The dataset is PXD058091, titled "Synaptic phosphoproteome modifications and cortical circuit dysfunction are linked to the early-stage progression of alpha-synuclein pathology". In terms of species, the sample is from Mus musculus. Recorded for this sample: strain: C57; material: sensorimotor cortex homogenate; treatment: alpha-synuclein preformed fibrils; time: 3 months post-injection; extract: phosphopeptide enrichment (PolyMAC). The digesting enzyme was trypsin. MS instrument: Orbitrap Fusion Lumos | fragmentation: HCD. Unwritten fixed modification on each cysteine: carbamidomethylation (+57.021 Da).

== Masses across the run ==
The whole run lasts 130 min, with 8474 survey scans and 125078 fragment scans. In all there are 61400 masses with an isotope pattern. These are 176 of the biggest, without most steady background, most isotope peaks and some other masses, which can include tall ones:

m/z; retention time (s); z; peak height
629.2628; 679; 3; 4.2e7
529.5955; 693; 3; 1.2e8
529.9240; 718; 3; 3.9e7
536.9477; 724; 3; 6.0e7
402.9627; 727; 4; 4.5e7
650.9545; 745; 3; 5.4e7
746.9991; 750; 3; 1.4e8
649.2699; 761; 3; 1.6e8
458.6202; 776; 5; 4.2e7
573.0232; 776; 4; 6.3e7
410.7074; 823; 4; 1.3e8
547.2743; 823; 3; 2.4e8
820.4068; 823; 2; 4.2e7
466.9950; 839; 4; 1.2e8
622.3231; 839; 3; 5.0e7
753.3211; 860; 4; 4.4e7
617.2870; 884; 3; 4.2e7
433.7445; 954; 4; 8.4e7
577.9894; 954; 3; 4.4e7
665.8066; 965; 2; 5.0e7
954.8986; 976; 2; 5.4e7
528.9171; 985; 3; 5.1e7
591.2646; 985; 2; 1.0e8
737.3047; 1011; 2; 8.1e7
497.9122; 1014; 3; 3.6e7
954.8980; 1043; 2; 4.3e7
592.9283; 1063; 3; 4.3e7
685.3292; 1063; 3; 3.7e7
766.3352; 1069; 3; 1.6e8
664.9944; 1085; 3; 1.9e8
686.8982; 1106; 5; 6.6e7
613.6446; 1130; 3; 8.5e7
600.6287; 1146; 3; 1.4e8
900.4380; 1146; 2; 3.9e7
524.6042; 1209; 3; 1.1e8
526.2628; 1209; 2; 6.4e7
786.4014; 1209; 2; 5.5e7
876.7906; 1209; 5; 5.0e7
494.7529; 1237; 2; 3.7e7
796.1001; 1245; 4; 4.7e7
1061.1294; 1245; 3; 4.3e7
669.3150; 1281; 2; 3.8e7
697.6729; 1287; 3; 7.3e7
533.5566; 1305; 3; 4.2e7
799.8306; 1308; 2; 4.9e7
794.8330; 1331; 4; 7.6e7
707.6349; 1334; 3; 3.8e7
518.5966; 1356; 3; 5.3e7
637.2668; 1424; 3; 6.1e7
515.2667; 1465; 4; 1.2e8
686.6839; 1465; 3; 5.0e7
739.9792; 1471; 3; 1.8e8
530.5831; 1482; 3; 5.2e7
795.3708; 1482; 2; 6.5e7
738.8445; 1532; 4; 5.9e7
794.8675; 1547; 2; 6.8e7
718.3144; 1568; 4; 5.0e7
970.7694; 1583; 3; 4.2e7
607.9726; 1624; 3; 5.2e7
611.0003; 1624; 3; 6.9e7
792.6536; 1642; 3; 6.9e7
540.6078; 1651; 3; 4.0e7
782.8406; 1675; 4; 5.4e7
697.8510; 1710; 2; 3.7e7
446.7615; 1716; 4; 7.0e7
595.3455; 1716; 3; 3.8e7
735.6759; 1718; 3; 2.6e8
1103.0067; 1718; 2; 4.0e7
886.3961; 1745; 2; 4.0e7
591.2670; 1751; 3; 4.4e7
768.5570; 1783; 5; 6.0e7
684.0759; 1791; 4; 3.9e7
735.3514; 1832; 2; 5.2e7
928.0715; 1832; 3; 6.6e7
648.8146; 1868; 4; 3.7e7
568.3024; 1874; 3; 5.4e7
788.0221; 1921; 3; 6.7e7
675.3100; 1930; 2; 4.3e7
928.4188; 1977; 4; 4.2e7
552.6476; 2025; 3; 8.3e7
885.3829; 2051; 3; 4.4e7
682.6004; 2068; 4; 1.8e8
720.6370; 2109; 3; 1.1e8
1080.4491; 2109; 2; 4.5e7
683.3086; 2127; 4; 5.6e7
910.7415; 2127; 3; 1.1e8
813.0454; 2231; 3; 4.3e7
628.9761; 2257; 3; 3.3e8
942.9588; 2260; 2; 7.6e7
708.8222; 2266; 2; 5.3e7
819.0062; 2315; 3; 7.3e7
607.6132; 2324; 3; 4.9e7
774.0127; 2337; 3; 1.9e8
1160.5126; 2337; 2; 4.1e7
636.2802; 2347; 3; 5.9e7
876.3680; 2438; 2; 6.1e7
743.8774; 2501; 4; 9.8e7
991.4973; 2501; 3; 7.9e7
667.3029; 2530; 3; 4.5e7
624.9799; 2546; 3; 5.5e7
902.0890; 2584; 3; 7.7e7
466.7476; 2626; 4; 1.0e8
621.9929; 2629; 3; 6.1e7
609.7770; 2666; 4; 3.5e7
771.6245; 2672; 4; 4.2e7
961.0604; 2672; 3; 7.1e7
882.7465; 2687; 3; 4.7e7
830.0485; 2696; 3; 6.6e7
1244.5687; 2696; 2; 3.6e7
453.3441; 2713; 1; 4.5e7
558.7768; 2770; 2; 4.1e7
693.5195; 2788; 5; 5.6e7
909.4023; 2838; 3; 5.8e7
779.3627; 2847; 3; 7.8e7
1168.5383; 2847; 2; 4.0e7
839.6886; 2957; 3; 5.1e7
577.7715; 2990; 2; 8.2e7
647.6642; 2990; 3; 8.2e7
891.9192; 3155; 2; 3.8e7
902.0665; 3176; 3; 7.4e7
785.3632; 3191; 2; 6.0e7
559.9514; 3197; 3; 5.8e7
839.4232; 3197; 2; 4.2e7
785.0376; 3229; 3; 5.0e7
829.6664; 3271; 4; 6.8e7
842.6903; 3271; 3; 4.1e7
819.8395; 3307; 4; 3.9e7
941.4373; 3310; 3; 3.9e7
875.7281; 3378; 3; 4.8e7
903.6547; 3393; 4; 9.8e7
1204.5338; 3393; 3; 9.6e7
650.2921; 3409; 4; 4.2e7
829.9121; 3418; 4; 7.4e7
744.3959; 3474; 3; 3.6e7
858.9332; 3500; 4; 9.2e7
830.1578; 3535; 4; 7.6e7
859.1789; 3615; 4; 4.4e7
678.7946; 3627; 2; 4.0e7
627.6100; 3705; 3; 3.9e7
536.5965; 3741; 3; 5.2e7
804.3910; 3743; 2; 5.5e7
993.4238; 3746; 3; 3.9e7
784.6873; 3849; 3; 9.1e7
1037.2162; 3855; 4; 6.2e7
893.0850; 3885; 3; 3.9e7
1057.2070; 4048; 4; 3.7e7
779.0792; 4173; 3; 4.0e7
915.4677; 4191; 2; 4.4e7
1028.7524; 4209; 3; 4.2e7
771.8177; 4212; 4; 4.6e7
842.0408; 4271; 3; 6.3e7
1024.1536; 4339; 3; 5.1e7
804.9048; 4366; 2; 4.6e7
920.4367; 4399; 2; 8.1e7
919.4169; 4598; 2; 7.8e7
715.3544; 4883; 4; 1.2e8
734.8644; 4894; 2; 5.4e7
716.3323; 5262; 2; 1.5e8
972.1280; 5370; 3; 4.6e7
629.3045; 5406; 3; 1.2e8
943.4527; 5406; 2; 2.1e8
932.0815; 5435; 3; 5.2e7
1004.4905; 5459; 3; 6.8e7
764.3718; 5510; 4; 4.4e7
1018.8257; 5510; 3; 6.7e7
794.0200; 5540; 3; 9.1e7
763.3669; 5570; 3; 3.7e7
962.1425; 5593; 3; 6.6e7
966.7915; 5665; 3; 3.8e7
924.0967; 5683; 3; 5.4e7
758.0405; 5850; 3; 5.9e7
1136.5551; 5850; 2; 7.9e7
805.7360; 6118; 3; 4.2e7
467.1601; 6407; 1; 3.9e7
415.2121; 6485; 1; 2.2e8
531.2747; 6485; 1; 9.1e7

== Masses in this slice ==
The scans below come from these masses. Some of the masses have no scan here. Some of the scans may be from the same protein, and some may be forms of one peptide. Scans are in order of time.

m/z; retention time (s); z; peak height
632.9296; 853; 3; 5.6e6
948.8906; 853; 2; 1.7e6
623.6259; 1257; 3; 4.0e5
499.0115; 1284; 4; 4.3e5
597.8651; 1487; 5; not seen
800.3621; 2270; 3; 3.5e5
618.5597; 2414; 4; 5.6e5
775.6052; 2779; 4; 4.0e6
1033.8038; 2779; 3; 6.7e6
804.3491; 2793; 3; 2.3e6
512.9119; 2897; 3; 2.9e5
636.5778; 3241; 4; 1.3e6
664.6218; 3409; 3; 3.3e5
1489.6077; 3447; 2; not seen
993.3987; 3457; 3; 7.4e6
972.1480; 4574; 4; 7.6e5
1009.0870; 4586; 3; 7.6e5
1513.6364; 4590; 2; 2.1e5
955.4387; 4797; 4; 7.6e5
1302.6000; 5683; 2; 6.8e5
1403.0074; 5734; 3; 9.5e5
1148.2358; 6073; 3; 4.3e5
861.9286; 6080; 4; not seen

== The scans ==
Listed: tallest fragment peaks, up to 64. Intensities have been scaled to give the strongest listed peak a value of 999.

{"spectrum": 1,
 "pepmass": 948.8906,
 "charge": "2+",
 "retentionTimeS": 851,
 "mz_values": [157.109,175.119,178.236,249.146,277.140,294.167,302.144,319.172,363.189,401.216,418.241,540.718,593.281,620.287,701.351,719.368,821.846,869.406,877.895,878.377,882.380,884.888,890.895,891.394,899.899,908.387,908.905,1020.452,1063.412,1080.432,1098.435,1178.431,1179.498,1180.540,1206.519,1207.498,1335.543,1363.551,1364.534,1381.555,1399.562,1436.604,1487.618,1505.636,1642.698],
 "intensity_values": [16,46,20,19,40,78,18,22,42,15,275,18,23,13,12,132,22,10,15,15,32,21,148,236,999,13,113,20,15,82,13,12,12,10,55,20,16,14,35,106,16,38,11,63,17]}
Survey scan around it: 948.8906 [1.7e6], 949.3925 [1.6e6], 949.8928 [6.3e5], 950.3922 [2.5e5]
Call: RHS[Phospho]TEGEEGDVSDVGSR
Conf.: 98%
From: F-box only protein 41 (Fbxo41, Q6NS60)
Ions assigned: 157.109 (y1-H2O); 175.119 (y1); 277.140 (b2-NH3); 294.167 (b2); 302.144 (y3-NH3); 319.172 (y3); 363.189 (b3-H3PO4); 401.216 (y4-NH3); 418.241 (y4); 540.718 (b10-H3PO4(2+)); 593.281 (b5-H3PO4); 701.351 (y7-H2O); 719.368 (y7); 821.846 (y16-H3PO4(2+)); 899.899 (precursor-H3PO4(2+)); 908.387 (b8-H3PO4); 1020.452 (y10); 1080.432 (b10-H3PO4); 1178.431 (b10); 1179.498 (b11-H3PO4); 1206.519 (y12); 1335.543 (y13); 1364.534 (b12); 1381.555 (b13-H3PO4); 1436.604 (y14); 1505.636 (y15-H3PO4); 1642.698 (y16-H3PO4)

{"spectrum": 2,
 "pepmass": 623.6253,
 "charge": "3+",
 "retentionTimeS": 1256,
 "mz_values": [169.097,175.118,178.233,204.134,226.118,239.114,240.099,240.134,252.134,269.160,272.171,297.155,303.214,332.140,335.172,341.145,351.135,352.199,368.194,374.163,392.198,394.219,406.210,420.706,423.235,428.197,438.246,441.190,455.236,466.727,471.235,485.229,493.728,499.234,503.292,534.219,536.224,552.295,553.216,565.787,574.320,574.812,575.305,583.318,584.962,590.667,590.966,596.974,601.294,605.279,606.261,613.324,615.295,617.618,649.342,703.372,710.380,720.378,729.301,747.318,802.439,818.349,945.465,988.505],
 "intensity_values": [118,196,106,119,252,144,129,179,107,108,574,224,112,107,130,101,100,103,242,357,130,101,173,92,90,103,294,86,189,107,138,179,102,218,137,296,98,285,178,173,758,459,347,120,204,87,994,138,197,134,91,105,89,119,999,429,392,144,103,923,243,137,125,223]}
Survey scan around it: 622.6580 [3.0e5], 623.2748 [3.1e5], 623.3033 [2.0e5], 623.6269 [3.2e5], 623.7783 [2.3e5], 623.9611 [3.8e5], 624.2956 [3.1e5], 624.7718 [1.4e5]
Call: RRGSGS[Phospho]AEGEVEASQLR
Conf.: 50%
Also possible: RRGS[Phospho]GSAEGEVEASQLR (prob. 50%)
The fragments leave the site open.
From: Transmembrane protein 40 (Tmem40, Q4FJU9)
Ions assigned, assuming the first: 175.118 (y1); 332.140 (b6-H2O(2+)); 341.145 (b6(2+)); 392.198 (b8-H3PO4(2+)); 420.706 (b9-H3PO4(2+)); 485.229 (b10-H3PO4(2+)); 503.292 (y4); 534.219 (b10(2+)); 590.966 (precursor-H3PO4(3+)); 617.618 (precursor-H2O(3+)); 703.372 (y6); 802.439 (y7); 988.505 (y9)

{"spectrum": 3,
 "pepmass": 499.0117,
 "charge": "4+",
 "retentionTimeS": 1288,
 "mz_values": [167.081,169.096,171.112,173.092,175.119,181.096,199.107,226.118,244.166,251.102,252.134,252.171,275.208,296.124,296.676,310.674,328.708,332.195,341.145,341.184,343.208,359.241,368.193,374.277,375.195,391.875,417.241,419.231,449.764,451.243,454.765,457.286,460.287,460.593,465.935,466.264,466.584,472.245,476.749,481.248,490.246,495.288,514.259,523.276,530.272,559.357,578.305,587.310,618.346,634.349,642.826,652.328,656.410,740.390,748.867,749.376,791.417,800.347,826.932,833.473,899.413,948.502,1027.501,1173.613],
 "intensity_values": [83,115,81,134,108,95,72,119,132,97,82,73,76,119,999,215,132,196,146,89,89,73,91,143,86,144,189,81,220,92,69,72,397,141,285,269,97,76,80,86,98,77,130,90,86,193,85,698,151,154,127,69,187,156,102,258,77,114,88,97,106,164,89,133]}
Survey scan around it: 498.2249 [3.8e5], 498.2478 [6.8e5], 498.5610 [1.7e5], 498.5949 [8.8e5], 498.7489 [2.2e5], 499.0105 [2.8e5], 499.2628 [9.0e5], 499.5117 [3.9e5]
Call: APTAALS[Dehydrated]PEPQDSKEDVKK
Conf.: 50%
Also possible: APTAALSPE[Dehydrated]PQDSKEDVKK (prob. 40%)
The fragments leave the site open.
From: Scaffold attachment factor B1 (Safb, D3YXK2) (or a close relative)
Ions assigned, assuming the first: 169.096 (b2); 252.134 (b3-H2O); 275.208 (y2); 296.124 (internal S[Dehydrated]PE); 341.145 (internal PQD); 341.184 (b4); 374.277 (y3); 391.875 (y10(3+)); 417.241 (y7(2+)); 472.245 (internal KEDV); 490.246 (y13(3+)); 530.272 (y9-NH3(2+)); 578.305 (y10-H2O(2+)); 587.310 (y10(2+)); 618.346 (y5); 642.826 (y11-H2O(2+)); 791.417 (y14(2+)); 826.932 (y15(2+)); 833.473 (y7); 948.502 (y8); 1173.613 (y10)

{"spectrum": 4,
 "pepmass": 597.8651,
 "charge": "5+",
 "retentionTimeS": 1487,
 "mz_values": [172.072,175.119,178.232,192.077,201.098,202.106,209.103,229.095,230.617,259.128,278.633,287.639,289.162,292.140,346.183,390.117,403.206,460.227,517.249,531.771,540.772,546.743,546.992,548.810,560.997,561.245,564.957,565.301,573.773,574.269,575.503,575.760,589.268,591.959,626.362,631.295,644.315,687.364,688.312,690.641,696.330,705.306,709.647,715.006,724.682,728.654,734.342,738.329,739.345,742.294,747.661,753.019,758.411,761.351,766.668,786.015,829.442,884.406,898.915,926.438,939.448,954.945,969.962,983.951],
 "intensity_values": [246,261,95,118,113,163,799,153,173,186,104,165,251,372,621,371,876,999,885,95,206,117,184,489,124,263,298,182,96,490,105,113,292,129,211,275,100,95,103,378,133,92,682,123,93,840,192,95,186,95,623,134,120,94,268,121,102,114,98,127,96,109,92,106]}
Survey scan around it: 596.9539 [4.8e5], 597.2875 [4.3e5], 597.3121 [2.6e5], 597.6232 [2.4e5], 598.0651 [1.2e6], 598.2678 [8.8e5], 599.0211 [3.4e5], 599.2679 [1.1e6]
Call: AHT[Phospho]PTPGIYMGRPTHSGGGGGGGGGGGGGGGGGGR
Conf.: 85%
From: Transformer-2 protein homolog alpha (Tra2a, E9QP00)
Ions assigned: 172.072 (internal GGG); 175.119 (y1); 202.106 (y5(2+)); 209.103 (b2); 229.095 (internal GGGG); 230.617 (y6(2+)); 259.128 (y7(2+)); 287.639 (y8(2+)); 289.162 (y3); 292.140 (b3-H3PO4); 346.183 (y4); 390.117 (b3); 403.206 (y5); 460.227 (y6); 517.249 (y7); 574.269 (y8); 631.295 (y9); 644.315 (b7-H3PO4); 688.312 (y10); 690.641 (b21(3+)); 709.647 (b22(3+)); 728.654 (b23(3+)); 742.294 (b7); 747.661 (b24(3+)); 766.668 (b25(3+))

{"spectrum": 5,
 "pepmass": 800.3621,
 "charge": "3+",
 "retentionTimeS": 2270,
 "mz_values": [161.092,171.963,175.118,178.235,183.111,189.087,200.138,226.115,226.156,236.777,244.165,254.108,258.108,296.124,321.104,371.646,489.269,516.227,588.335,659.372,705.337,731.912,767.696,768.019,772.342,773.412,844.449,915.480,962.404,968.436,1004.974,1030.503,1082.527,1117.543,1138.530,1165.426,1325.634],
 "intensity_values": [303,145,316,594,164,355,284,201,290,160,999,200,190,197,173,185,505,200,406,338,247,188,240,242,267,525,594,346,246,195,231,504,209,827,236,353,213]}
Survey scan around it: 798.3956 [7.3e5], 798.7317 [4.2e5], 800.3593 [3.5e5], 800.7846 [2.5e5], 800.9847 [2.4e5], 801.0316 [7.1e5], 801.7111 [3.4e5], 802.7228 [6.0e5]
Call: STSDKPSS[Phospho]PESVSDAANAVSGTPK
Conf.: 65%
Also possible: STSDKPS[Phospho]SPESVSDAANAVSGTPK (prob. 20%); STS[Phospho]DKPSSPESVSDAANAVSGTPK (prob. 10%)
The fragments leave the site open.
From: Exophilin-5 (Exph5, Q0VAV2)
Ions assigned, assuming the first: 161.092 (a2); 189.087 (b2); 226.156 (y2-H2O); 244.165 (y2); 258.108 (b3-H2O); 489.269 (y5); 588.335 (y6); 659.372 (y7); 767.696 (precursor-H3PO4(3+)); 772.342 (b8-H3PO4); 773.412 (y8); 844.449 (y9); 915.480 (y10); 1004.974 (y20(2+)); 1030.503 (y11); 1117.543 (y12); 1165.426 (b11-H2O)

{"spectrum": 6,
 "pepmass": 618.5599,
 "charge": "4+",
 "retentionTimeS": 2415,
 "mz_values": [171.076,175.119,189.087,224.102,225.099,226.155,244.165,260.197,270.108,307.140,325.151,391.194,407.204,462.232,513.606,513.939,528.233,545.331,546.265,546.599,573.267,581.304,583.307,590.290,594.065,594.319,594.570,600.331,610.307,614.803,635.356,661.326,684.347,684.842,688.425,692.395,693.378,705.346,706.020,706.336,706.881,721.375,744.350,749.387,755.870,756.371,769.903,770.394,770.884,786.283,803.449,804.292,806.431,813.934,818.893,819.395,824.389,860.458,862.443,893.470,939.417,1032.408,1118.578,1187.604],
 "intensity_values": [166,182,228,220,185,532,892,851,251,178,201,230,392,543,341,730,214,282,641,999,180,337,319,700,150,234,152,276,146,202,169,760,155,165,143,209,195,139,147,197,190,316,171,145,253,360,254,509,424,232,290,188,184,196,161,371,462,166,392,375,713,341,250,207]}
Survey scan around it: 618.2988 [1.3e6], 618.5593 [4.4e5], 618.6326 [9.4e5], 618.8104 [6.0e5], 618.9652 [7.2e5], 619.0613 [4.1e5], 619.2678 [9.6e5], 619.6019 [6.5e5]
Call: KIDSHPS[Phospho]PSHSSTVKDSLIDLK
Conf.: 50%
From: THO complex subunit 2 (Thoc2, B1AZI6), if the peptide is right
Ions assigned: 260.197 (y2); 581.304 (b5); 594.065 (precursor-H3PO4(4+)); 594.319 (precursor-H3PO4(4+) M+1); 594.570 (precursor-H3PO4(4+) M+2); 661.326 (b6-NH3); 688.425 (y6); 803.449 (y7); 813.934 (y15(2+))

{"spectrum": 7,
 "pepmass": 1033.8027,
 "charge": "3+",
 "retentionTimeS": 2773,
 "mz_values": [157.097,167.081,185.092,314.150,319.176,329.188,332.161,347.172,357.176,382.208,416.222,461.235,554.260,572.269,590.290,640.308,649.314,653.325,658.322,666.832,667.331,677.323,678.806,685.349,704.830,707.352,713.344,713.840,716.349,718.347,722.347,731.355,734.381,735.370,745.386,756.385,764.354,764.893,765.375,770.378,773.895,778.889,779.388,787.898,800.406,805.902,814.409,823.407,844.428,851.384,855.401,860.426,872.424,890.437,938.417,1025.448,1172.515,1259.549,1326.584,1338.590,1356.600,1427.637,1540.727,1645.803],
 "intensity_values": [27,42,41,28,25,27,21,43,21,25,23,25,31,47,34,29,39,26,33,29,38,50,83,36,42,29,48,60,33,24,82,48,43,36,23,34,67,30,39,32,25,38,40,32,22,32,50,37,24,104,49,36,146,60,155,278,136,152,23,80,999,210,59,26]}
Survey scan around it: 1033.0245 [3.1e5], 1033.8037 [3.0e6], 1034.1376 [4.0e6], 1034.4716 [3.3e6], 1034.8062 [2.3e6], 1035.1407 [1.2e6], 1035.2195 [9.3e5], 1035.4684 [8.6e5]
Call: S[Phospho]SPKEELHPTASSQLAPSFSSSSSSSSGPR
Conf.: 50%
Also possible: SS[Phospho]PKEELHPTASSQLAPSFSSSSSSSSGPR (prob. 45%)
The fragments leave the site open.
From: Signal-induced proliferation-associated 1-like protein 1 (Sipa1l1, Q8C0T5)
Ions assigned, assuming the first: 157.097 (internal SP-CO); 167.081 (internal SP-H2O); 185.092 (internal SP); 314.150 (internal PSF-H2O); 329.188 (y3); 332.161 (internal PSF); 357.176 (internal PTAS); 382.208 (b4-H3PO4); 416.222 (y4); 572.269 (internal PTASSQ); 590.290 (y6); 667.331 (b13-H3PO4(2+)); 677.323 (y7); 678.806 (y14(2+)); 731.355 (b14-H3PO4(2+)); 734.381 (internal PKEELH); 764.354 (y8); 787.898 (b15-H3PO4(2+)); 823.407 (b16-H3PO4(2+)); 851.384 (y9); 890.437 (b8-H3PO4); 938.417 (y10); 1025.448 (y11); 1172.515 (y12); 1259.549 (y13); 1326.584 (b12-H2O); 1338.590 (y14-H2O); 1356.600 (y14); 1427.637 (y15); 1540.727 (y16); 1645.803 (b16-H3PO4)

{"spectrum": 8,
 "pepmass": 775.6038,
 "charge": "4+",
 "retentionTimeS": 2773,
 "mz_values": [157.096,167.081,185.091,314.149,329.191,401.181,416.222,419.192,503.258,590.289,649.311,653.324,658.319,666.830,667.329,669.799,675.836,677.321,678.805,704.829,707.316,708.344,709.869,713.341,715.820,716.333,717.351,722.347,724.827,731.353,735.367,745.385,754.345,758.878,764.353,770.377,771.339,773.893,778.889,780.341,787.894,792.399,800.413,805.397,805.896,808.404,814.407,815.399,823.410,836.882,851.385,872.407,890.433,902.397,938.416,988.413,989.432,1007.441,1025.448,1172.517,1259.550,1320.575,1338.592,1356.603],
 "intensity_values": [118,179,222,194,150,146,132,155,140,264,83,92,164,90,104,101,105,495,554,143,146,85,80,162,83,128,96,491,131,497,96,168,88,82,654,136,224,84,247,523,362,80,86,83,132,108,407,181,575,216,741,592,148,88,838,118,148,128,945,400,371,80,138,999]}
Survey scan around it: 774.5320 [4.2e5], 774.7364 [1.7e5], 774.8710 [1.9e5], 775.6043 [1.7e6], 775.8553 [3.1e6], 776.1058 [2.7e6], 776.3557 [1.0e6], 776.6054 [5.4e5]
Call: SS[Phospho]PKEELHPTASSQLAPSFSSSSSSSSGPR
Conf.: 80%
Also possible: S[Phospho]SPKEELHPTASSQLAPSFSSSSSSSSGPR (prob. 20%)
The fragments leave the site open.
From: Signal-induced proliferation-associated 1-like protein 1 (Sipa1l1, Q8C0T5)
Ions assigned, assuming the first: 157.096 (internal PS-CO); 167.081 (internal PS-H2O); 185.091 (internal PS); 329.191 (y3); 416.222 (y4); 419.192 (internal PSFS); 503.258 (y5); 590.289 (y6); 667.329 (b13-H3PO4(2+)); 669.799 (y14-H2O(2+)); 677.321 (y7); 678.805 (y14(2+)); 731.353 (b14-H3PO4(2+)); 764.353 (y8); 771.339 (precursor-NH3(4+)); 780.341 (b14(2+)); 787.894 (b15-H3PO4(2+)); 823.410 (b16-H3PO4(2+)); 836.882 (b15(2+)); 851.385 (y9); 872.407 (b16(2+)); 890.433 (b8-H3PO4); 938.416 (y10); 988.413 (b8); 1007.441 (y11-H2O); 1025.448 (y11); 1172.517 (y12); 1259.550 (y13); 1338.592 (y14-H2O); 1356.603 (y14)

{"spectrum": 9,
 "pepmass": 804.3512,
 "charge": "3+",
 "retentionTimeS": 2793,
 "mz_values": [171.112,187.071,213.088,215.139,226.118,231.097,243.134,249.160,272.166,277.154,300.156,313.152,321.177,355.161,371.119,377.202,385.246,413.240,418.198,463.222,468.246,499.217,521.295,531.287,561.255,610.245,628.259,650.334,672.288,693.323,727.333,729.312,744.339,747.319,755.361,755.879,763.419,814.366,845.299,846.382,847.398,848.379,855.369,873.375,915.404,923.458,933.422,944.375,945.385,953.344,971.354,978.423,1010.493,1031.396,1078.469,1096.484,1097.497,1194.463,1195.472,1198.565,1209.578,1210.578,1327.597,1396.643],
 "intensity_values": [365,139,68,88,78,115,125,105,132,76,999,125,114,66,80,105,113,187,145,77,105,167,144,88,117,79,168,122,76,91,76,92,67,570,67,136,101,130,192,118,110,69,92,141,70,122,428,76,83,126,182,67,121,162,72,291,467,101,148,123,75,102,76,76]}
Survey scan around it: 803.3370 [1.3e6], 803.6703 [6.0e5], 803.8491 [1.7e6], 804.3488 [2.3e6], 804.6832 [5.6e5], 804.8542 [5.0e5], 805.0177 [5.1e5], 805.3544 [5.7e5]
Call: ESSRSS[Phospho]QEIETSSCLESLSSK
Conf.: 25%
Also possible: ESSRS[Phospho]SQEIETSSCLESLSSK (prob. 25%); ESS[Phospho]RSSQEIETSSCLESLSSK (prob. 25%); ES[Phospho]SRSSQEIETSSCLESLSSK (prob. 20%)
The fragments leave the site open.
From: Signal-induced proliferation-associated 1-like protein 1 (Sipa1l1, Q8C0T5)
Ions assigned, assuming the first: 321.177 (y3); 521.295 (y5); 650.334 (y6); 744.339 (b7-H3PO4); 763.419 (y7); 873.375 (b8-H3PO4); 923.458 (y8); 953.344 (b8-H2O); 971.354 (b8); 1010.493 (y9); 1097.497 (y10); 1195.472 (b10-H2O); 1198.565 (y11); 1327.597 (y12)

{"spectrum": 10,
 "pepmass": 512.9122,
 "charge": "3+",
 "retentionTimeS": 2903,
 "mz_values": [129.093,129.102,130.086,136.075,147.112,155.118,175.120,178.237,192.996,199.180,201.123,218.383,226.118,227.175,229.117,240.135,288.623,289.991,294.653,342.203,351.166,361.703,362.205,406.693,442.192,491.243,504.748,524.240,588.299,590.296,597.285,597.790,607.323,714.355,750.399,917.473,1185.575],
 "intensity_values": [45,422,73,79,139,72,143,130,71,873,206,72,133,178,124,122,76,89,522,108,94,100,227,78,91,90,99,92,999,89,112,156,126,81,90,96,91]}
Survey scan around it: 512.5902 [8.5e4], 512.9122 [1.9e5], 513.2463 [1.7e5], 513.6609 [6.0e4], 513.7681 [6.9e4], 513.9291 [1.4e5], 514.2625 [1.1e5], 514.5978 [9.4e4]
Call: LIDLES[Phospho]PTPESQK
Conf.: 90%
Also possible: LIDLESPT[Phospho]PESQK (prob. 5%)
The fragments leave the site open.
From: Signal-induced proliferation-associated 1-like protein 1 (Sipa1l1, Q8C0T5)
Ions assigned, assuming the first: 129.102 (y1-H2O); 130.086 (y1-NH3); 147.112 (y1); 199.180 (a2); 201.123 (internal ID-CO); 227.175 (b2); 229.117 (internal ID); 294.653 (y5(2+)); 342.203 (b3); 362.205 (y3); 442.192 (internal PESQ); 491.243 (y4); 588.299 (y5); 750.399 (b7-H3PO4)

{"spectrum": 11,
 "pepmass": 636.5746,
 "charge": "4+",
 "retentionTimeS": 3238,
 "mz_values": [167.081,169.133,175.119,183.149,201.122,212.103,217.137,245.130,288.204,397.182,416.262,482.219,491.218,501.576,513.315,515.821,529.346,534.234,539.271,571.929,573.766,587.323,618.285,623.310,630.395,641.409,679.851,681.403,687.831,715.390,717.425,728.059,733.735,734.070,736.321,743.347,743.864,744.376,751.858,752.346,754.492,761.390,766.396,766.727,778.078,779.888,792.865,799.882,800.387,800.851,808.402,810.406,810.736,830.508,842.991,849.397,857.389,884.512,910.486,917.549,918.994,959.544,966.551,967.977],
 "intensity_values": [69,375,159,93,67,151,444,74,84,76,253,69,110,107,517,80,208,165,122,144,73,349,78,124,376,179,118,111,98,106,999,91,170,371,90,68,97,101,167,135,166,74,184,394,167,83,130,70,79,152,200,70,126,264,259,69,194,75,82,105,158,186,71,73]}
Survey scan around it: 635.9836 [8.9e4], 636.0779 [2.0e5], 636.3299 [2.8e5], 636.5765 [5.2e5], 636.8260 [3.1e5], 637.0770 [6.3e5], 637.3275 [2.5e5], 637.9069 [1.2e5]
Call: IPNANVS[Phospho]GSHRGSVQELSTIQIR
Conf.: 45%
Also possible: IPNANVSGSHRGS[Phospho]VQELSTIQIR (prob. 30%); IPNANVSGS[Phospho]HRGSVQELSTIQIR (prob. 20%)
The fragments leave the site open.
From: A-type voltage-gated potassium channel KCND2 (Kcnd2, Q9Z0V2)
Ions assigned, assuming the first: 175.119 (y1); 183.149 (a2); 288.204 (y2); 397.182 (internal PNAN); 416.262 (y3); 529.346 (y4); 571.929 (b16(3+)); 630.395 (y5); 679.851 (b14-H3PO4(2+)); 717.425 (y6); 792.865 (b15(2+)); 808.402 (b16-H3PO4(2+)); 810.736 (y22(3+)); 830.508 (y7); 857.389 (b16(2+)); 918.994 (y17-H3PO4(2+)); 959.544 (y8); 967.977 (y17(2+))

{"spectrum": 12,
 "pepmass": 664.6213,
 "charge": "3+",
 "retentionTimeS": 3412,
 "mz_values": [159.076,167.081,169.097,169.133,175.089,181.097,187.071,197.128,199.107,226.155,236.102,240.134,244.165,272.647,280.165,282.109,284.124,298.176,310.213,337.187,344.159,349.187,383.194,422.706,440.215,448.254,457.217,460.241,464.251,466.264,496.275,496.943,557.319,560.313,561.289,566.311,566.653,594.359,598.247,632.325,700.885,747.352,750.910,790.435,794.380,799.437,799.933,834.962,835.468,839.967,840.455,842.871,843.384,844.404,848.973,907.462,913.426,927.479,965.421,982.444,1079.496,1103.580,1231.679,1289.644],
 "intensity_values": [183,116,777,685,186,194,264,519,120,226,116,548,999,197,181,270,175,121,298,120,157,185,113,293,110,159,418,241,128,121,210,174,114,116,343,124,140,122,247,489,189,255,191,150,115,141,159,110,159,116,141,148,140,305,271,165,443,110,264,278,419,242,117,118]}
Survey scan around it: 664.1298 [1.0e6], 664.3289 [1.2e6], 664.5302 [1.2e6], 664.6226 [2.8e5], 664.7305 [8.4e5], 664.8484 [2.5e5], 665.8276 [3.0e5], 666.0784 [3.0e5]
Call: not identified

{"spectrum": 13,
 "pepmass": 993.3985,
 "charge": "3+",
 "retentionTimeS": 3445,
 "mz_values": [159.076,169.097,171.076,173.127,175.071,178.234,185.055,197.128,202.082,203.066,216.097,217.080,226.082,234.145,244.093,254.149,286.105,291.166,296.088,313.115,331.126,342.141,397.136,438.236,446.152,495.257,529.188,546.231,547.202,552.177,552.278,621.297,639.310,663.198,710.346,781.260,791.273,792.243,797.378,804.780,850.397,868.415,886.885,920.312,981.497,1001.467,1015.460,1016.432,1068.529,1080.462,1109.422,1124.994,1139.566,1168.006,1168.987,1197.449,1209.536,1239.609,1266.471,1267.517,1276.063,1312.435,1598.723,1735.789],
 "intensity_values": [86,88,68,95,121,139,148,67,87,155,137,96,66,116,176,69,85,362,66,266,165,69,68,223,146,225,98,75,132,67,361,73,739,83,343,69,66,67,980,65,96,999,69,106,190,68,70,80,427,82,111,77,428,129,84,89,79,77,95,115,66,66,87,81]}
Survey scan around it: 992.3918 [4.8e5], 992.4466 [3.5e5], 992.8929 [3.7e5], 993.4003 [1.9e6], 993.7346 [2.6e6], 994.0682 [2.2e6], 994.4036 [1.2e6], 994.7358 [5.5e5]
Call: DSQDTSAEQS[Phospho]DHDDEVASLASASGGFGSK
Conf.: 60%
Also possible: DSQDTS[Phospho]AEQSDHDDEVASLASASGGFGSK (prob. 40%)
The fragments leave the site open.
From: Enhancer of mRNA-decapping protein 4 (Edc4, Q3UJB9)
Ions assigned, assuming the first: 159.076 (internal SA); 175.071 (a2); 185.055 (b2-H2O); 202.082 (internal SGG); 203.066 (b2); 216.097 (internal SQ); 217.080 (internal DT); 234.145 (y2); 244.093 (internal QD); 291.166 (y3); 313.115 (b3-H2O); 331.126 (b3); 438.236 (y4); 446.152 (b4); 495.257 (y5); 529.188 (b5-H2O); 547.202 (b5); 552.278 (y6); 621.297 (y7-H2O); 639.310 (y7); 710.346 (y8); 797.378 (y9); 850.397 (y10-H2O); 868.415 (y10); 920.312 (b16(2+)); 981.497 (y11); 1068.529 (y12); 1139.566 (y13)

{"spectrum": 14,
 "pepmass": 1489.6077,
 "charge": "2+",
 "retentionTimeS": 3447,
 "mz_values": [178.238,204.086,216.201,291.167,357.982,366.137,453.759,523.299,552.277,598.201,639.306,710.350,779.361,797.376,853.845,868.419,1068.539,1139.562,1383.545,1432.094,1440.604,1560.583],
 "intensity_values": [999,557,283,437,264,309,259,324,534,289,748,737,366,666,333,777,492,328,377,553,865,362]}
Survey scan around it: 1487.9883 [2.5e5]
Call: DS[Phospho]QDTSAEQSDHDDEVASLASASGGFGSK
Conf.: 30%
Also possible: DSQDTS[Phospho]AEQSDHDDEVASLASASGGFGSK (prob. 20%); DSQDTSAEQS[Phospho]DHDDEVASLASASGGFGSK (prob. 20%); DSQDT[Phospho]SAEQSDHDDEVASLASASGGFGSK (prob. 15%)
The fragments leave the site open.
From: Enhancer of mRNA-decapping protein 4 (Edc4, Q3UJB9)
Ions assigned, assuming the first: 291.167 (y3); 552.277 (y6); 639.306 (y7); 710.350 (y8); 779.361 (y9-H2O); 797.376 (y9); 868.419 (y10); 1068.539 (y12); 1139.562 (y13); 1432.094 (y28(2+)); 1440.604 (precursor-H3PO4(2+))

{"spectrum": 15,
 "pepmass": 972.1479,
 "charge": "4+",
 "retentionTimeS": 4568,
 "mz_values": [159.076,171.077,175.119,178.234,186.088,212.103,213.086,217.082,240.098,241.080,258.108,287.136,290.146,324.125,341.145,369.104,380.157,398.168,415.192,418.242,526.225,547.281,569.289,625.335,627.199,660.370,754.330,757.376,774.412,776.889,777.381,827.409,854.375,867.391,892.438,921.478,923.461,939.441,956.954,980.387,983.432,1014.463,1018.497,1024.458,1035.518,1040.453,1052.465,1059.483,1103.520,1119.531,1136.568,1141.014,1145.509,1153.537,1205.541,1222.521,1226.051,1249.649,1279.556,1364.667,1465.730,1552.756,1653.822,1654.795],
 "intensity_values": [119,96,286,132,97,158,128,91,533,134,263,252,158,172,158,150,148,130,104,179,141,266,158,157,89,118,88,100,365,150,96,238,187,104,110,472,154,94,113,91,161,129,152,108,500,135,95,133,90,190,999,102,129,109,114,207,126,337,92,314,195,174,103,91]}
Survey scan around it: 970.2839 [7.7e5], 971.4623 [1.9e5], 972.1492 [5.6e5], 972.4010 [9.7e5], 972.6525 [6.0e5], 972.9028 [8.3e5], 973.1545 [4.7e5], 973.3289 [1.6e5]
Call: EQTGQMADHLEGLS[Phospho]S[Phospho]DDEETSTDITNFNLEKDR
Conf.: 70%
Also possible: EQT[Phospho]GQMADHLEGLS[Phospho]SDDEETSTDITNFNLEKDR (prob. 10%); EQT[Phospho]GQMADHLEGLSS[Phospho]DDEETSTDITNFNLEKDR (prob. 10%)
The fragments leave the site open.
From: PAX3- and PAX7-binding protein 1 (Paxbp1, P58501)
Ions assigned, assuming the first: 159.076 (internal TG); 175.119 (y1); 186.088 (internal GQ); 217.082 (internal TD); 240.098 (b2-H2O); 241.080 (b2-NH3); 258.108 (b2); 287.136 (internal QTG); 290.146 (y2); 341.145 (b3-H2O); 398.168 (b4-H2O); 415.192 (internal QTGQ); 418.242 (y3); 526.225 (b5-H2O); 547.281 (y4); 625.335 (y10(2+)); 660.370 (y5); 757.376 (y6-NH3); 774.412 (y6); 776.889 (y13(2+)); 827.409 (y14(2+)); 921.478 (y7); 980.387 (b9-H2O); 1018.497 (y8-NH3); 1035.518 (y8); 1119.531 (y9-NH3); 1136.568 (y9); 1222.521 (b11-H2O); 1249.649 (y10); 1279.556 (b12-H2O); 1364.667 (y11); 1465.730 (y12); 1552.756 (y13); 1653.822 (y14)

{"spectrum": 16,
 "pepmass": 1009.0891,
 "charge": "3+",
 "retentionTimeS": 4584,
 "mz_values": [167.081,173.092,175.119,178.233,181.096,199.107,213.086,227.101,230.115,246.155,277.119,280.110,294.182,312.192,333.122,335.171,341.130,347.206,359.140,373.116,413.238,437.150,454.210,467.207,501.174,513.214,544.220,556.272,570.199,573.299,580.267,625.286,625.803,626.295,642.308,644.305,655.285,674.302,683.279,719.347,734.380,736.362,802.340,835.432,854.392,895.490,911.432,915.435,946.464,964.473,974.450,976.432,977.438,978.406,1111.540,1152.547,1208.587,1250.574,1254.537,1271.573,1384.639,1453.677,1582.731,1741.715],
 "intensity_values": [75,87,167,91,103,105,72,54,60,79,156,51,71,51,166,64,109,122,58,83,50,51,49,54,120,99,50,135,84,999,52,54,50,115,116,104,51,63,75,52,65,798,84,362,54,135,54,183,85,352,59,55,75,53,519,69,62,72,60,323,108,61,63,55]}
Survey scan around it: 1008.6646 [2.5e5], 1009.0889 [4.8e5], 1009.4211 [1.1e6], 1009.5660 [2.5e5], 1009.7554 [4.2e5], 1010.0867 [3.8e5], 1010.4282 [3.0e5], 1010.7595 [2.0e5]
Call: TACPTITNDPDCQS[Phospho]LCFEVYPETAR
Conf.: 90%
From: Isoform 2 of Sodium/potassium/calcium exchanger 2 (Slc24a2, Q8BUN9-2) (or a close relative)
Ions assigned: 173.092 (b2); 175.119 (y1); 181.096 (internal PT-H2O); 199.107 (internal PT); 213.086 (internal DP); 227.101 (internal PE); 230.115 (y4-NH3(2+)); 246.155 (y2); 277.119 (internal FE); 294.182 (internal PTI-H2O); 312.192 (internal PTI); 333.122 (b3); 341.130 (internal CPT-H2O); 347.206 (y3); 359.140 (internal CPT); 373.116 (internal PDC); 413.238 (internal PTIT); 437.150 (internal CFE); 501.174 (internal PDCQ); 513.214 (b5-H2O); 556.272 (y9(2+)); 573.299 (y5); 626.295 (b6-H2O); 642.308 (internal PTITND); 644.305 (b6); 736.362 (y6); 835.432 (y7); 946.464 (y8-H2O); 964.473 (y8); 976.432 (precursor-H3PO4(3+)); 1111.540 (y9); 1254.537 (y10-NH3); 1271.573 (y10); 1453.677 (y12-H3PO4)

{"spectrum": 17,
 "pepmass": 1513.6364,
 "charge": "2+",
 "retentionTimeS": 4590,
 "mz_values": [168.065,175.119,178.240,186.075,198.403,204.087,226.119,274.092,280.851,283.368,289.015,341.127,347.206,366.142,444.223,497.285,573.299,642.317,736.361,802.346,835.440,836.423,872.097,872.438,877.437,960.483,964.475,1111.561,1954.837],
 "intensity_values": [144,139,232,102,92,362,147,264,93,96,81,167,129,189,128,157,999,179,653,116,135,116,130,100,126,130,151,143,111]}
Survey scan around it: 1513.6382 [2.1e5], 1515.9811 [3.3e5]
Call: TACPTITNDPDCQS[Phospho]LCFEVYPETAR picked at isotope +1
Conf.: 40%
Also possible: TACPT[Phospho]ITNDPDCQSLCFEVYPETAR picked at isotope +1 (prob. 15%); T[Phospho]ACPTITNDPDCQSLCFEVYPETAR picked at isotope +1 (prob. 15%); TACPTIT[Phospho]NDPDCQSLCFEVYPETAR picked at isotope +1 (prob. 15%)
The fragments leave the site open.
From: Isoform 2 of Sodium/potassium/calcium exchanger 2 (Slc24a2, Q8BUN9-2) (or a close relative)
Ions assigned, assuming the first: 175.119 (y1); 347.206 (y3); 573.299 (y5); 736.361 (y6); 835.440 (y7); 964.475 (y8); 1111.561 (y9)

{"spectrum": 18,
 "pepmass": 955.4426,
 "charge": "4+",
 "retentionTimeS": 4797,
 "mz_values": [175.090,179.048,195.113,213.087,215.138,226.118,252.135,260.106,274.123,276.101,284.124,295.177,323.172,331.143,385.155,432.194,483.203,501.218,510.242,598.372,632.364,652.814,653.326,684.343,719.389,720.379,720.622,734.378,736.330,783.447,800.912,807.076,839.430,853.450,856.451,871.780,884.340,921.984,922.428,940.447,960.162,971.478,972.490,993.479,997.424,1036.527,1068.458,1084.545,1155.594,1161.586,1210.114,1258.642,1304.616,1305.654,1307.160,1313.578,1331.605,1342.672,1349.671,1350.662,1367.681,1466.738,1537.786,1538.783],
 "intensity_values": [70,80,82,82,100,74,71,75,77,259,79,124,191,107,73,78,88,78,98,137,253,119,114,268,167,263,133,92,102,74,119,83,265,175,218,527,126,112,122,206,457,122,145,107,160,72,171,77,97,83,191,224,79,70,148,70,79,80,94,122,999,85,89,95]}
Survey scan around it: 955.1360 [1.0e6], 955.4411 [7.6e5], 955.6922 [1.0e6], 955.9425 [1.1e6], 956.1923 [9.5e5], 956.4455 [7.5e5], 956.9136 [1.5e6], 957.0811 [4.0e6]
Call: ELCSGPARS[Phospho]PPVAMETASTGMAAVPDALDHSPSSTLK
Conf.: 70%
Also possible: ELCS[Phospho]GPARSPPVAMETASTGMAAVPDALDHSPSSTLK (prob. 15%)
The fragments leave the site open.
From: Reticulon-1 (Rtn1, Q8K0T0)
Ions assigned, assuming the first: 215.138 (a2); 226.118 (internal GPA); 260.106 (internal GMA); 274.123 (internal MAA); 284.124 (internal PDA); 331.143 (internal GMAA); 385.155 (b3-H2O); 632.364 (y6); 652.814 (b13-H3PO4(2+)); 684.343 (y13(2+)); 719.389 (y7); 839.430 (y8-NH3); 856.451 (y8); 940.447 (b9-H3PO4); 971.478 (y9); 1084.545 (y10); 1155.594 (y11); 1304.616 (b13-H3PO4); 1313.578 (b12-H2O); 1331.605 (b12); 1342.672 (y27(2+)); 1349.671 (y13-H2O); 1350.662 (y13-NH3); 1367.681 (y13); 1466.738 (y14); 1537.786 (y15); 1538.783 (y15 M+1)

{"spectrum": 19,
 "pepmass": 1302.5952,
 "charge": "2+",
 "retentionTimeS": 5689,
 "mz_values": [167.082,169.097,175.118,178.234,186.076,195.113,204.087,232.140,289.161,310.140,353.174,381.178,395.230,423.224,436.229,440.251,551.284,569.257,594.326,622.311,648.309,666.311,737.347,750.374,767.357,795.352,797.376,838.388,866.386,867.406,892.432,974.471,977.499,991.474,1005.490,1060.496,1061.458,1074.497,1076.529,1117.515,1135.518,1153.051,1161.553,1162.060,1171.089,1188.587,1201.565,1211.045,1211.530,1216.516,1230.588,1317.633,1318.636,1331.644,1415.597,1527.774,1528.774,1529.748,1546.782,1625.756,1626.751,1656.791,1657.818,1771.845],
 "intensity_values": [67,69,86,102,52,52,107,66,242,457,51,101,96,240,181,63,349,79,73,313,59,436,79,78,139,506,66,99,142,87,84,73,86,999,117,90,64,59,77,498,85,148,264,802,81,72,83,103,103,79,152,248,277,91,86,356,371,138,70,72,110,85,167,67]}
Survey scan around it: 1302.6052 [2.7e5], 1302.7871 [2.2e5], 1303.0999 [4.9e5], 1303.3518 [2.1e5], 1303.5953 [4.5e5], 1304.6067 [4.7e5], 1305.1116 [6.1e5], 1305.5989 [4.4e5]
Call: [Acetyl]-AAPPDLQDEPLSLGS[Phospho]PGSQWFGGR
Conf.: 99%
From: Reticulon-1 (Rtn1, Q8K0T0)
Ions assigned: 167.082 (b2-H2O); 175.118 (y1); 232.140 (y2); 289.161 (y3); 310.140 (internal PPD); 381.178 (internal APPD); 423.224 (internal PPDL); 436.229 (y4); 551.284 (internal PPDLQ); 569.257 (internal PDLQD); 622.311 (y5); 666.311 (internal PPDLQD); 750.374 (y6); 991.474 (y9); 1060.496 (y10-H3PO4); 1117.515 (y11-H3PO4); 1161.553 (y22-H3PO4(2+)); 1201.565 (y22-H2O(2+)); 1230.588 (y12-H3PO4); 1317.633 (y13-H3PO4); 1318.636 (y13-H3PO4 M+1); 1415.597 (y13); 1527.774 (y15-H3PO4); 1528.774 (y15-H3PO4 M+1); 1625.756 (y15); 1626.751 (y15 M+1); 1656.791 (y16-H3PO4); 1771.845 (y17-H3PO4)

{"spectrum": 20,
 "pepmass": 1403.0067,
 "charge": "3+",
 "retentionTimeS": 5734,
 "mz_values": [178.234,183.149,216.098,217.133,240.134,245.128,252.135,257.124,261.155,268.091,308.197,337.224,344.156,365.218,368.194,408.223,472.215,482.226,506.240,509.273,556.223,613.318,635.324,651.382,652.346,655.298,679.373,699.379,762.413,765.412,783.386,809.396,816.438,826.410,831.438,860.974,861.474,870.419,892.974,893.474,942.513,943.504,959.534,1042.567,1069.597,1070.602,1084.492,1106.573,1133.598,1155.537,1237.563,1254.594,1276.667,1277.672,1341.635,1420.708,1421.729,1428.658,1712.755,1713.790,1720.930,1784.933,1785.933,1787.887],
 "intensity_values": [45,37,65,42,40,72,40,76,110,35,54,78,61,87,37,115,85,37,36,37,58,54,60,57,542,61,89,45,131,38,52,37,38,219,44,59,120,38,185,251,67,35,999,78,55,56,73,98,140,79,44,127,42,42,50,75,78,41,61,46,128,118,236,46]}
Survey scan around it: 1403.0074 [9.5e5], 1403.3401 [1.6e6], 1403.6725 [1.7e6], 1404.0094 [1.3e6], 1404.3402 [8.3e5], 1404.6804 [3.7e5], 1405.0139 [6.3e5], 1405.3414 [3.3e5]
Call: SQQQKPEEEAVSSSQS[Phospho]PTATEIPGPLGSGLM[Oxidation]PPLPFFNK
Conf.: 70%
Also possible: SQQQKPEEEAVSSS[Phospho]QSPTATEIPGPLGSGLM[Oxidation]PPLPFFNK (prob. 5%)
The fragments leave the site open.
From: Reticulon-1 (Rtn1, Q8K0T0), if the peptide is right
Ions assigned, assuming the first: 216.098 (b2); 217.133 (internal PF-CO); 245.128 (internal PF); 252.135 (internal PGP); 257.124 (internal QQ); 261.155 (y2); 308.197 (internal PPL); 344.156 (b3); 365.218 (internal IPGP); 408.223 (y3); 472.215 (b4); 506.240 (internal PFFN); 509.273 (internal PGPLGS); 556.223 (internal PEEEA); 613.318 (internal PTATEI); 635.324 (y5-NH3); 652.346 (y5); 826.410 (b7); 860.974 (y17-CH4SO(2+)); 861.474 (y17-CH4SO(2+) M+1); 892.974 (y17(2+)); 893.474 (y17(2+) M+1); 942.513 (y8-NH3); 959.534 (y8); 1042.567 (y9-CH4SO); 1084.492 (b9); 1106.573 (y9); 1155.537 (b10); 1237.563 (b11-NH3); 1254.594 (b11); 1276.667 (y11); 1277.672 (y11 M+1); 1341.635 (b12); 1428.658 (b13); 1712.755 (b16-H3PO4); 1720.930 (y17-CH4SO); 1784.933 (y17); 1785.933 (y17 M+1)

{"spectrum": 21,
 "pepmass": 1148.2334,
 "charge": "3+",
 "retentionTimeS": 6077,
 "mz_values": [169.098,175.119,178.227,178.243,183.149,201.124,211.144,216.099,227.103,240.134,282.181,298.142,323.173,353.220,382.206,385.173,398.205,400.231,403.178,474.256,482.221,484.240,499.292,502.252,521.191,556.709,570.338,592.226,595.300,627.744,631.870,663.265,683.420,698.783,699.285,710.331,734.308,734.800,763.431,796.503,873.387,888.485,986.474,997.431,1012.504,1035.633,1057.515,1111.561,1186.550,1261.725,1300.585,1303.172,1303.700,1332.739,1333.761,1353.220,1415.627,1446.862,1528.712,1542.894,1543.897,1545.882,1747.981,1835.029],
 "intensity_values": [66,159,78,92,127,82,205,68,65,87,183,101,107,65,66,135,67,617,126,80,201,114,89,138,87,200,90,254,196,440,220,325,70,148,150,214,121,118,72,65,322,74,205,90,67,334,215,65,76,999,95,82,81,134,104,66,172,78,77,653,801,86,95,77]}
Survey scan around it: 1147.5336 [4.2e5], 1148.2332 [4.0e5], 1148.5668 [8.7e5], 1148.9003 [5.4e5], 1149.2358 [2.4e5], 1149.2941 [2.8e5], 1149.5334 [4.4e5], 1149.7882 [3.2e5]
Call: TNS[Phospho]ICDGAAAAAAAAAAASGFPLAPEPAALLAVPGAR
Conf.: 55%
Also possible: T[Phospho]NSICDGAAAAAAAAAAASGFPLAPEPAALLAVPGAR (prob. 35%)
The fragments leave the site open.
From: F-box only protein 41 (Fbxo41, Q6NS60)
Ions assigned, assuming the first: 175.119 (y1); 216.099 (b2); 240.134 (internal PAA); 282.181 (internal PLA); 298.142 (internal APE); 353.220 (internal PAAL); 398.205 (b4-H3PO4); 400.231 (y4); 499.292 (y5); 570.338 (y6); 683.420 (y7); 763.431 (y16-NH3(2+)); 796.503 (y8); 1035.633 (y11); 1261.725 (y13); 1332.739 (y14); 1542.894 (y16); 1543.897 (y16 M+1)

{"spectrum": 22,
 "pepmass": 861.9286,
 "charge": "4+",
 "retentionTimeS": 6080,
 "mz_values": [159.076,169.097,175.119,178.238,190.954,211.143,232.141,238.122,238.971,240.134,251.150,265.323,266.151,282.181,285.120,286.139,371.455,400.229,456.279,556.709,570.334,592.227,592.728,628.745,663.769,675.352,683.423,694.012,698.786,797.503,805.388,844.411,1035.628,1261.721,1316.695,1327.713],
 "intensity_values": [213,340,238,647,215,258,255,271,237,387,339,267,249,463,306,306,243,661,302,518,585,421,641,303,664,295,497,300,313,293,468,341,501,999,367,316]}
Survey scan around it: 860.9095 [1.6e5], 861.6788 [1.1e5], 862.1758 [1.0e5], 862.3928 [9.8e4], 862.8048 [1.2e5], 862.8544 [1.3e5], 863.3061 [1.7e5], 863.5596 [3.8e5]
Call: TNS[Phospho]ICDGAAAAAAAAAAASGFPLAPEPAALLAVPGAR picked at isotope +2
Conf.: 40%
Also possible: T[Phospho]NSICDGAAAAAAAAAAASGFPLAPEPAALLAVPGAR picked at isotope +2 (prob. 15%)
The fragments leave the site open.
From: F-box only protein 41 (Fbxo41, Q6NS60), if the peptide is right
Ions assigned, assuming the first: 175.119 (y1); 240.134 (internal PAA); 282.181 (internal PLA); 285.120 (b3-H3PO4); 400.229 (y4); 570.334 (y6); 683.423 (y7); 1035.628 (y11); 1261.721 (y13); 1327.713 (y31-H2O(2+))

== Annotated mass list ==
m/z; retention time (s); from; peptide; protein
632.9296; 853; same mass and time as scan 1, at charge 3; RHS[Phospho]TEGEEGDVSDVGSR; Fbxo41
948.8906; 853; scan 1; RHS[Phospho]TEGEEGDVSDVGSR; Fbxo41
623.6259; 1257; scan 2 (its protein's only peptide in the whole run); RRGSGS[Phospho]AEGEVEASQLR (site uncertain); Tmem40 (rests on one peptide)
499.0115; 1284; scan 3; APTAALS[Dehydrated]PEPQDSKEDVKK (site uncertain); Safb (or a close relative)
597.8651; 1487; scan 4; AHT[Phospho]PTPGIYMGRPTHSGGGGGGGGGGGGGGGGGGR; Tra2a
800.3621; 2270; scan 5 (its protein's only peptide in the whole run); STSDKPSS[Phospho]PESVSDAANAVSGTPK (site uncertain); Exph5 (rests on one peptide)
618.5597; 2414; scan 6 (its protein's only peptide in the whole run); KIDSHPS[Phospho]PSHSSTVKDSLIDLK (uncertain); Thoc2, if the peptide is right (rests on one peptide)
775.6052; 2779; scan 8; SS[Phospho]PKEELHPTASSQLAPSFSSSSSSSSGPR (site uncertain); Sipa1l1
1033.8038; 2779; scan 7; S[Phospho]SPKEELHPTASSQLAPSFSSSSSSSSGPR (site uncertain); Sipa1l1
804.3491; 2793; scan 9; ESSRSS[Phospho]QEIETSSCLESLSSK (site uncertain); Sipa1l1
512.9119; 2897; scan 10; LIDLES[Phospho]PTPESQK (site uncertain); Sipa1l1
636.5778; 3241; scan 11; IPNANVS[Phospho]GSHRGSVQELSTIQIR (site uncertain); Kcnd2
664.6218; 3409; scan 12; unknown; -
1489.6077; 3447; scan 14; DS[Phospho]QDTSAEQSDHDDEVASLASASGGFGSK (site uncertain); Edc4
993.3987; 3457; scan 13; DSQDTSAEQS[Phospho]DHDDEVASLASASGGFGSK (site uncertain); Edc4
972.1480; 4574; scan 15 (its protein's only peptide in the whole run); EQTGQMADHLEGLS[Phospho]S[Phospho]DDEETSTDITNFNLEKDR (site uncertain); Paxbp1 (rests on one peptide)
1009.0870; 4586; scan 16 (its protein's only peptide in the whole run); TACPTITNDPDCQS[Phospho]LCFEVYPETAR; Slc24a2 (or a close relative) (rests on one peptide)
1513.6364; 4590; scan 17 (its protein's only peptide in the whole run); TACPTITNDPDCQS[Phospho]LCFEVYPETAR picked at isotope +1 (site uncertain); Slc24a2 (or a close relative) (rests on one peptide)
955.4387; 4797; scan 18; ELCSGPARS[Phospho]PPVAMETASTGMAAVPDALDHSPSSTLK (site uncertain); Rtn1
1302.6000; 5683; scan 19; [Acetyl]-AAPPDLQDEPLSLGS[Phospho]PGSQWFGGR; Rtn1
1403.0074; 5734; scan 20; SQQQKPEEEAVSSSQS[Phospho]PTATEIPGPLGSGLM[Oxidation]PPLPFFNK (uncertain); Rtn1, if the peptide is right
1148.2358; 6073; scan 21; TNS[Phospho]ICDGAAAAAAAAAAASGFPLAPEPAALLAVPGAR (site uncertain); Fbxo41
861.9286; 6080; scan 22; TNS[Phospho]ICDGAAAAAAAAAAASGFPLAPEPAALLAVPGAR picked at isotope +2 (only a guess); Fbxo41, if the peptide is right

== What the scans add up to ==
- Scans 1 and 21: 2 peptides of F-box only protein 41 (Fbxo41, Q6NS60). These scans cover residues 44-80 and 474-490 of its 873 residues. Scan 22 may belong here too.
- Scans 7, 8, 9 and 10: 3 peptides of Signal-induced proliferation-associated 1-like protein 1 (Sipa1l1, Q8C0T5). These scans cover residues 92-112, 1421-1450 and 1523-1535 of its 1782 residues.
- Scans 18 and 19: 2 peptides of Reticulon-1 (Rtn1, Q8K0T0). These scans cover residues 2-25 and 62-98 of its 780 residues. Scan 20 may belong here too.